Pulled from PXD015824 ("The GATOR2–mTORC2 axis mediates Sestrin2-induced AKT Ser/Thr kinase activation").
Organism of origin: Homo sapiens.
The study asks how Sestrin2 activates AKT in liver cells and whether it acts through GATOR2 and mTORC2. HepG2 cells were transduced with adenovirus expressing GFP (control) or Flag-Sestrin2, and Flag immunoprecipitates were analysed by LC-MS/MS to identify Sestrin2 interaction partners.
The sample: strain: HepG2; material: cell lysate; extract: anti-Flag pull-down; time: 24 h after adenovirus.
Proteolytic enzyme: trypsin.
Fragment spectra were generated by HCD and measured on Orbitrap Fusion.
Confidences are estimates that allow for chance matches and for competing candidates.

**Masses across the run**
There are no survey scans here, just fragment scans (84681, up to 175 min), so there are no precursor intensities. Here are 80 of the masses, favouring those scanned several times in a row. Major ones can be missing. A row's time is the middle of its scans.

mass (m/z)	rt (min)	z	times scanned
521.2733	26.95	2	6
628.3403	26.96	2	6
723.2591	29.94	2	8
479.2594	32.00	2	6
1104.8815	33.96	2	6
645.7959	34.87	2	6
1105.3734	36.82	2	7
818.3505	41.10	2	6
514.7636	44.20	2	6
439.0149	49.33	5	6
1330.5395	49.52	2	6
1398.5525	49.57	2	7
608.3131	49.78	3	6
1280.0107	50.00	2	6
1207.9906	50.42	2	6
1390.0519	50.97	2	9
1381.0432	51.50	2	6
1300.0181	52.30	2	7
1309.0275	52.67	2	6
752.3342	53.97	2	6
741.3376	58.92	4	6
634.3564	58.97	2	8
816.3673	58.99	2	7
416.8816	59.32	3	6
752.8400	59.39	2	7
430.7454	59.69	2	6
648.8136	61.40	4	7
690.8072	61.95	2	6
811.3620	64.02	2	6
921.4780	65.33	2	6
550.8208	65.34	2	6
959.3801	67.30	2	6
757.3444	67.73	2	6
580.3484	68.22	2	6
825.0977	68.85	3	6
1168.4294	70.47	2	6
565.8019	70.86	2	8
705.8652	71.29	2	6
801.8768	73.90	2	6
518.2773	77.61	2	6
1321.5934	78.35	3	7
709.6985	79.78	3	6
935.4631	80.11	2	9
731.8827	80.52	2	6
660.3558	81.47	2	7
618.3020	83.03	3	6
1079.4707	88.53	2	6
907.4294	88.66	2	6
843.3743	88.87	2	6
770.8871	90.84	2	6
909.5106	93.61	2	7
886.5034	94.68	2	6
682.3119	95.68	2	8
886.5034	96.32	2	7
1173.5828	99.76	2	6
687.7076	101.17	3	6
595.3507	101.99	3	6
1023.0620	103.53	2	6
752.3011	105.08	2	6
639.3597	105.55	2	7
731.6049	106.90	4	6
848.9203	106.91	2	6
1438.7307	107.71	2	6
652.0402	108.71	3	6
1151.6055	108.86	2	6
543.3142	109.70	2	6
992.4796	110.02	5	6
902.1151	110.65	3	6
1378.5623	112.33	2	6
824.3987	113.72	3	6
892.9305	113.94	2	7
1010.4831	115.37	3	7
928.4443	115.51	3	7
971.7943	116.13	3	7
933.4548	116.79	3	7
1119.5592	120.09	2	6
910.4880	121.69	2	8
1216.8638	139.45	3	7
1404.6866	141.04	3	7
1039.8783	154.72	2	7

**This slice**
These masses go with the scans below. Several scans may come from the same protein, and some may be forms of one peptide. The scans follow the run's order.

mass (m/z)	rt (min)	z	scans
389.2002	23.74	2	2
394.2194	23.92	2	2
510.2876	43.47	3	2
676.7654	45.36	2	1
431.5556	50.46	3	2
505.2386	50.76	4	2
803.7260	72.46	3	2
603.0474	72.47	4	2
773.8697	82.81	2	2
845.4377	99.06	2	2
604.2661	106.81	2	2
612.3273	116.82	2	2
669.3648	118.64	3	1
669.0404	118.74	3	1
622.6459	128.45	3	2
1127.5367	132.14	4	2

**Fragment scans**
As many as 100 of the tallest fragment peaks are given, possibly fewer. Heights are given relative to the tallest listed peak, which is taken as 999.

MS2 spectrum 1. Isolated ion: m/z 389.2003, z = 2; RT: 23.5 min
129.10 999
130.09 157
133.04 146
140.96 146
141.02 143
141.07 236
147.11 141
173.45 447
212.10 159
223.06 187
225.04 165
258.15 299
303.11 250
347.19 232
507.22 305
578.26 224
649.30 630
Candidate peptides: {"KAAC(+57.02)AEK": 0.99}
From: Protein PRRC2C (PRRC2C, Q9Y520)
Peak identities: {"y1 +K": 147.11, "y3 +AE": 347.19, "y4 +C(+57.02)": 507.22, "y5 +A": 578.26, "y6 +A": 649.30, "y1-H2O": 129.10, "y1-NH3": 130.09, "y2-H2O": 258.15, "int AAC(+57.02)": 303.11, "imm C(cam)": 133.04}

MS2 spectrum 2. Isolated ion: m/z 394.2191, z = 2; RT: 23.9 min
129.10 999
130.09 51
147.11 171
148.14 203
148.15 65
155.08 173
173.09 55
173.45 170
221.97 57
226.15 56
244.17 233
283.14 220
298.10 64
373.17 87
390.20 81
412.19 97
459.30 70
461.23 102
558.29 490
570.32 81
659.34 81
Candidate peptides: {"KTPANEK": 0.99}
From: Ribosomal L1 domain-containing protein 1 (RSL1D1, O76021)
Peak identities: {"y1 +K": 147.11, "y3 +NE": 390.20, "y4 +A": 461.23, "y5 +P": 558.29, "y6 +T": 659.34, "y1-H2O": 129.10, "y1-NH3": 130.09, "y3-NH3": 373.17, "int PAN": 283.14}

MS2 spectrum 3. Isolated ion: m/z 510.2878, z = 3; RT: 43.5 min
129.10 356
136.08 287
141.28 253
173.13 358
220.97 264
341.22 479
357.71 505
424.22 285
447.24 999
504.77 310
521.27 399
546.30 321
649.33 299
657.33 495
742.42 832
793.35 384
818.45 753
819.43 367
Candidate peptides: {"KKEEQVIQVWNK": 0.90}
From: Protein PRRC2C (PRRC2C, Q9Y520)
Peak identities: {"y3 +WNK": 447.24, "y4 +V": 546.30, "b2^2+ +KK": 129.10, "b6": 742.42, "y5-NH3": 657.33, "int QVI": 341.22}

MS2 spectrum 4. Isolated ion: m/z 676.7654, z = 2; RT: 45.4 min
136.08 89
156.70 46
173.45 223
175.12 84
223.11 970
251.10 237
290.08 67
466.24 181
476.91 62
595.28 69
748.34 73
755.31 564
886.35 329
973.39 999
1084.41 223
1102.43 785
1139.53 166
Candidate peptides: {"SYESMC(+57.02)EYQR": 0.99}
From: SPARC-related modular calcium-binding protein 1 (SMOC1, Q9H4F8)
Peak identities: {"y1 +R": 175.12, "y3 +YQ": 466.24, "y4 +E": 595.28, "y5 +C(+57.02)": 755.31, "y6 +M": 886.35, "y7 +S": 973.39, "y8 +E": 1102.43, "b2 +SY": 251.10, "y8-H2O": 1084.41, "a2": 223.11, "int C(+57.02)E": 290.08, "imm Y": 136.08}

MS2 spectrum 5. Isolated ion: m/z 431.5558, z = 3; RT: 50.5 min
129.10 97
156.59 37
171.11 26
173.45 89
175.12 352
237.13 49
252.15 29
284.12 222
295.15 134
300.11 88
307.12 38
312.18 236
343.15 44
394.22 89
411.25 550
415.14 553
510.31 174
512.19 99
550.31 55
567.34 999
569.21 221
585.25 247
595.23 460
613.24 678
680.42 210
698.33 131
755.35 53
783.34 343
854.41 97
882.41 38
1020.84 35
Candidate peptides: {"C(+39.99)RDPTLGVVHR": 0.75, "another sequence or form": 0.25}
From: SPARC-related modular calcium-binding protein 1 (SMOC1, Q9H4F8), if the peptide is right
Peak identities: {"y1 +R": 175.12, "y2 +H": 312.18, "y2^2+": 156.59, "y3 +V": 411.25, "y4 +V": 510.31, "y5 +G": 567.34, "y6 +L": 680.42, "b2 +C(+39.99)R": 300.11, "b3 +D": 415.14, "b4 +P": 512.19, "b5 +T": 613.24, "b5^2+": 307.12, "b7 +LG": 783.34, "b8 +V": 882.41, "y2-NH3": 295.15, "y3-NH3": 394.22, "y5-NH3": 550.31, "b5-H2O": 595.23, "a5": 585.25, "a7": 755.35, "int LG": 171.11, "int VH": 237.13}

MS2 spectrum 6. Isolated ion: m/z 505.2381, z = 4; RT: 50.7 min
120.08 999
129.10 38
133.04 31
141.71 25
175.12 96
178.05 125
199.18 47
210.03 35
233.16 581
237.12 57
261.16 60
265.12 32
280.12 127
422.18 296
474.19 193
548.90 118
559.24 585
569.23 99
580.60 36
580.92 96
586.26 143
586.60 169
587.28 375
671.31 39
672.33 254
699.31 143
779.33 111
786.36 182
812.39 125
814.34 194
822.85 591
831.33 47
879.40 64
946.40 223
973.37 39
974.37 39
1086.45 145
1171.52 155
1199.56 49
Candidate peptides: {"FLISDRDPQC(+57.02)NLHC(+57.02)SR": 0.99}
From: SPARC-related modular calcium-binding protein 1 (SMOC1, Q9H4F8)
Peak identities: {"y1 +R": 175.12, "y3 +C(+57.02)S": 422.18, "y4 +H": 559.24, "y4^2+": 280.12, "y5 +L": 672.33, "y6 +N": 786.36, "y7 +C(+57.02)": 946.40, "y9 +PQ": 1171.52, "y9^2+": 586.26, "y12^2+ +DRD": 779.33, "y13^2+ +S": 822.85, "y13^3+": 548.90, "y14^2+ +I": 879.40, "y14^3+": 586.60, "b2 +FL": 261.16, "y13-NH3^2+": 814.34, "a2": 233.16, "int SDRD": 474.19, "imm F": 120.08, "imm C(cam)": 133.04}

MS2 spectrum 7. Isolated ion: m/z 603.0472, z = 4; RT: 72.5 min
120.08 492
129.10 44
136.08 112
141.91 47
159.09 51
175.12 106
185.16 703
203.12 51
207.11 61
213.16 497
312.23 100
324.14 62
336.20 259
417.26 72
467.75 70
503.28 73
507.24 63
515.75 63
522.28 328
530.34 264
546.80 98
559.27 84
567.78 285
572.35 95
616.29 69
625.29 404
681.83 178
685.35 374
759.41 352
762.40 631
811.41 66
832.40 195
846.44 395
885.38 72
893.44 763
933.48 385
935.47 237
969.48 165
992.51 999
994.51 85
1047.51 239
Candidate peptides: {"VVHWYFSQLDSNSSNDINKR": 0.99}
From: SPARC-related modular calcium-binding protein 1 (SMOC1, Q9H4F8)
Peak identities: {"y1 +R": 175.12, "y3 +NK": 417.26, "y4 +I": 530.34, "y6 +ND": 759.41, "y7 +S": 846.44, "y8 +S": 933.48, "y10^2+ +SN": 567.78, "y11^2+ +D": 625.29, "b3 +VVH": 336.20, "b4 +W": 522.28, "b5 +Y": 685.35, "b6 +F": 832.40, "b8 +SQ": 1047.51, "b11^2+ +LDS": 681.83, "y10-NH3^2+": 559.27, "y11-H2O^2+": 616.29, "b8-NH3^2+": 515.75, "int HW": 324.14, "imm F": 120.08, "imm Y": 136.08, "imm W": 159.09}
Further peaks fit a co-eluting peptide: VIVMSATLDAGK, charge 2, m/z 602.83; its peaks: b2 213.16, b3 312.23, y5 503.28, y8 762.40, y9 893.44, y10 992.51

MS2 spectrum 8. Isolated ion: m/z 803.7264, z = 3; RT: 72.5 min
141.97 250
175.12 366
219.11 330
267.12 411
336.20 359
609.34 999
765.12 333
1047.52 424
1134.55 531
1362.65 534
The same neutral mass as scan 7, in a different charge state and at about the same time. Shared peaks include that scan's b3, b8 and y1.
Candidate peptides: {"VVHWYFSQLDSNSSNDINKR": 0.90}
From: SPARC-related modular calcium-binding protein 1 (SMOC1, Q9H4F8)
Peak identities: {"y1 +R": 175.12, "y10": 1134.55, "b3 +VVH": 336.20, "b8": 1047.52, "b11 +LDS": 1362.65}

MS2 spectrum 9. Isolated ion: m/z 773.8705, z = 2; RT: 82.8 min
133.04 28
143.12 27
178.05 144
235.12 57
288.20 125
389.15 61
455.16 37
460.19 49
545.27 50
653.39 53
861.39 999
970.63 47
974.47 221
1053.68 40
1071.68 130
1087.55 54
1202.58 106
Candidate peptides: {"LAC(+57.02)DLLPC(+57.02)NSDLR": 0.90}
From: Ankyrin repeat domain-containing protein 39 (ANKRD39, Q53RE8)
Peak identities: {"y2 +LR": 288.20, "y7": 861.39, "y8 +L": 974.47, "y9 +L": 1087.55, "y10 +D": 1202.58, "int C(+57.02)DL": 389.15, "imm C(cam)": 133.04}

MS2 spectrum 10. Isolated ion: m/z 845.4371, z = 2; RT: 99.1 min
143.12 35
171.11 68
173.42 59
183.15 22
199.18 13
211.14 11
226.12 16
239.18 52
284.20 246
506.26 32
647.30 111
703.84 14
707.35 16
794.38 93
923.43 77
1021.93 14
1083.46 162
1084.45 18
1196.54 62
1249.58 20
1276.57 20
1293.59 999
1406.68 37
Candidate peptides: {"GILIPLC(+57.02)ESGTC(+57.02)TLR": 0.99}
From: Bystin (BYSL, Q13895)
Peak identities: {"y6": 707.35, "y7 +S": 794.38, "y8 +E": 923.43, "y9 +C(+57.02)": 1083.46, "y10 +L": 1196.54, "y11 +P": 1293.59, "y11^2+": 647.30, "y12 +I": 1406.68, "y12^2+": 703.84, "b2 +GI": 171.11, "b3 +L": 284.20, "y11-NH3": 1276.57, "a2": 143.12, "int IP-CO": 183.15, "int IP": 211.14}

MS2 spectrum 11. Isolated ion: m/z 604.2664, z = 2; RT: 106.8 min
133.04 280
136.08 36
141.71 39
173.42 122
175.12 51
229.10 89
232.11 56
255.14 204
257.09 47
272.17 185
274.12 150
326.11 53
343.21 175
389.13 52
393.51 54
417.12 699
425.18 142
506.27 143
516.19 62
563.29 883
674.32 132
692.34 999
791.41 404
Candidate peptides: {"EQEEEMREK": 0.80, "another sequence or form": 0.20}
From: Isoform 1 of Golgin subfamily A member 6-like protein 2 (GOLGA6L2, Q8N9W4-1), if the peptide is right
Peak identities: {"y4": 563.29, "y5 +E": 692.34, "b4": 516.19, "y5-H2O": 674.32}

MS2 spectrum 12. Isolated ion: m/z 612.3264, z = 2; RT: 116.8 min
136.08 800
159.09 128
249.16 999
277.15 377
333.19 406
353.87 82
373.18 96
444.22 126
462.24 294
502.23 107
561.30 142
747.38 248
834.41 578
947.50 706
Candidate peptides: {"LYLSWVEWK": 0.99}
From: Perilipin-2 (PLIN2, Q99541)
Peak identities: {"y2 +WK": 333.19, "y3 +E": 462.24, "y4 +V": 561.30, "y5 +W": 747.38, "y6 +S": 834.41, "y7 +L": 947.50, "b2 +LY": 277.15, "y3-H2O": 444.22, "a2": 249.16, "int SWV": 373.18, "int SWVE": 502.23, "imm Y": 136.08, "imm W": 159.09}

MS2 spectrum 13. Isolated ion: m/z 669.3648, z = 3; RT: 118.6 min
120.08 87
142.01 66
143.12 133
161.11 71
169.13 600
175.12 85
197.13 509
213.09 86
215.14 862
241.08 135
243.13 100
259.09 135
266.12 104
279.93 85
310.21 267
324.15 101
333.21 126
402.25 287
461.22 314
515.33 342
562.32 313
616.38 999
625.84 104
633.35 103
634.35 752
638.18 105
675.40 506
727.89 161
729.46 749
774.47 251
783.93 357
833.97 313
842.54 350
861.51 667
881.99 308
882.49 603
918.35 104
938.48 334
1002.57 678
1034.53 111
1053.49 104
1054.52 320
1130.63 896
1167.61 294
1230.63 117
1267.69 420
Candidate peptides: {"ELPVLWHQC(+57.02)LLTLVQR isolated at M+1": 0.50, "another sequence or form": 0.50}
From: Bystin (BYSL, Q13895), if the peptide is right
Peak identities: {"y1 +R": 175.12, "y3 +VQ": 402.25, "y4 +L": 515.33, "y5 +T": 616.38, "y6 +L": 729.46, "y7 +L": 842.54, "y8 +C(+57.02)": 1002.57, "y9 +Q": 1130.63, "y10 +H": 1267.69, "y10^2+": 634.35, "y12^2+ +LW": 783.93, "y14^2+ +PV": 881.99, "b2 +EL": 243.13, "y10-NH3^2+": 625.84, "a2": 215.14, "int PV-CO": 169.13, "int PV": 197.13, "int HQ": 266.12, "int LPV": 310.21, "int WH": 324.15, "int PVLWH": 633.35, "y14^2+ M+1": 882.49}

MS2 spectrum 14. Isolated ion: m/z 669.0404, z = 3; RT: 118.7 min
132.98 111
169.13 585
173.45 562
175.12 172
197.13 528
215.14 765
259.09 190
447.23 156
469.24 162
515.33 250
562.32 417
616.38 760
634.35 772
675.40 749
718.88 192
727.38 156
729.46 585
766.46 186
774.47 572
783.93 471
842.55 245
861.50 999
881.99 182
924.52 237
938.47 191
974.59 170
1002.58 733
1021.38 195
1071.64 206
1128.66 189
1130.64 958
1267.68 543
Candidate peptides: {"ELPVLWHQC(+57.02)LLTLVQR": 0.99}
From: Bystin (BYSL, Q13895)
Peak identities: {"y1 +R": 175.12, "y4 +LVQ": 515.33, "y5 +T": 616.38, "y6 +L": 729.46, "y7 +L": 842.55, "y8 +C(+57.02)": 1002.58, "y9 +Q": 1130.64, "y10 +H": 1267.68, "y10^2+": 634.35, "y11^2+ +W": 727.38, "y12^2+ +L": 783.93, "y14^2+ +PV": 881.99, "y11-NH3^2+": 718.88, "a2": 215.14, "int PV-CO": 169.13, "int PV": 197.13}
Further peaks fit a co-eluting peptide: EEEEFNTGPLSVLTQSVK, charge 3, m/z 669.67; its peaks: b2 259.09, y5 562.32, y6 675.40, y7 774.47, y8 861.50, y9 974.59, y10 1071.64, y11 1128.66

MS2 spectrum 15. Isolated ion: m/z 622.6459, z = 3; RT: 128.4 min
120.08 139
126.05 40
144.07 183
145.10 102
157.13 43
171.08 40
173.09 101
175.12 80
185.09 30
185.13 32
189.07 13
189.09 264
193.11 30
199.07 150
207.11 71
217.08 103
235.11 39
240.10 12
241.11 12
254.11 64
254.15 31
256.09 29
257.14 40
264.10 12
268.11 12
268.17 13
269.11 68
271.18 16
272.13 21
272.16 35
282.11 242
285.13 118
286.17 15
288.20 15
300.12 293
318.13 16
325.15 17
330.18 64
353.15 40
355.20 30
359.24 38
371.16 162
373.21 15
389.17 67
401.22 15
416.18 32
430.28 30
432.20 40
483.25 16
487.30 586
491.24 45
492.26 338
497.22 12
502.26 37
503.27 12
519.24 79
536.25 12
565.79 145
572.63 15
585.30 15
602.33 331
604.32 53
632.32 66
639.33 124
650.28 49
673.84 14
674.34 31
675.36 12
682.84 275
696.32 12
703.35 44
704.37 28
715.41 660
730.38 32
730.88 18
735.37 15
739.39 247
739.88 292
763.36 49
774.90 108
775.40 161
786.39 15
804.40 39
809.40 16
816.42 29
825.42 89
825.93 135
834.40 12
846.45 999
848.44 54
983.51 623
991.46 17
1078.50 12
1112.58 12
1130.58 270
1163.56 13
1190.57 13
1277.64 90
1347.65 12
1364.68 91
Candidate peptides: unknown

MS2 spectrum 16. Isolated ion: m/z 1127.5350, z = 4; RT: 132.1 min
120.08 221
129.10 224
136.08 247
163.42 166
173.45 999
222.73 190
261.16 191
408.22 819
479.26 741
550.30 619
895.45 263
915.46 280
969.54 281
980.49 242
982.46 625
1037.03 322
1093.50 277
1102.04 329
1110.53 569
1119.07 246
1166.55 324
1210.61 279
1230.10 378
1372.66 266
Candidate peptides: {"KLQIQC(+57.02)VVEDDKVGTDMLEEQITAFEDYVQSMDVAAFNK": 0.90}
From: Elongation factor 1-beta (EEF1B2, P24534)
Peak identities: {"y2 +NK": 261.16, "y3 +F": 408.22, "y4 +A": 479.26, "y5 +A": 550.30, "y8 +MDV": 895.45, "y9 +S": 982.46, "y10 +Q": 1110.53, "y12 +YV": 1372.66, "b17^2+": 980.49, "b18^2+ +L": 1037.03, "b21^2+ +EEQ": 1230.10, "b24^3+ +ITA": 915.46, "y1-H2O": 129.10, "y10-NH3": 1093.50, "imm F": 120.08, "imm Y": 136.08}

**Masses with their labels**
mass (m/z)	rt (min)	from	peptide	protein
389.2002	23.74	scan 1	KAAC(+57.02)AEK	PRRC2C
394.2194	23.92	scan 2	KTPANEK	RSL1D1
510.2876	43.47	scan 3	KKEEQVIQVWNK	PRRC2C
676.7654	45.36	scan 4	SYESMC(+57.02)EYQR	SMOC1
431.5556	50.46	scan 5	C(+39.99)RDPTLGVVHR (uncertain)	SMOC1, if the peptide is right
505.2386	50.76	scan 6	FLISDRDPQC(+57.02)NLHC(+57.02)SR	SMOC1
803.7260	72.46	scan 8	VVHWYFSQLDSNSSNDINKR	SMOC1
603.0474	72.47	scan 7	VVHWYFSQLDSNSSNDINKR	SMOC1
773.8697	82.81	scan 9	LAC(+57.02)DLLPC(+57.02)NSDLR	ANKRD39
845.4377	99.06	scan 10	GILIPLC(+57.02)ESGTC(+57.02)TLR	BYSL
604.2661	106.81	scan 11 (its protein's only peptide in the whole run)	EQEEEMREK (uncertain)	GOLGA6L2, if the peptide is right (rests on one peptide)
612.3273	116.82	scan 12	LYLSWVEWK	PLIN2
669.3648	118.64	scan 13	ELPVLWHQC(+57.02)LLTLVQR isolated at M+1 (uncertain)	BYSL, if the peptide is right
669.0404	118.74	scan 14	ELPVLWHQC(+57.02)LLTLVQR	BYSL
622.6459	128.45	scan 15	unknown	-
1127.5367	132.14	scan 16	KLQIQC(+57.02)VVEDDKVGTDMLEEQITAFEDYVQSMDVAAFNK	EEF1B2

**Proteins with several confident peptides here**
- Scans 1 and 3: 2 peptides of Protein PRRC2C (PRRC2C, Q9Y520). These scans cover residues 478-484 and 1700-1711 of its 2896 residues.
- Scans 4, 6, 7 and 8: 3 peptides of SPARC-related modular calcium-binding protein 1 (SMOC1, Q9H4F8). These scans cover residues 34-49, 62-71 and 363-382 of its 434 residues. Scan 5 may belong here too.
- Scans 10 and 14: 2 peptides of Bystin (BYSL, Q13895). These scans cover residues 289-303 and 373-388 of its 437 residues. Scan 13 may belong here too.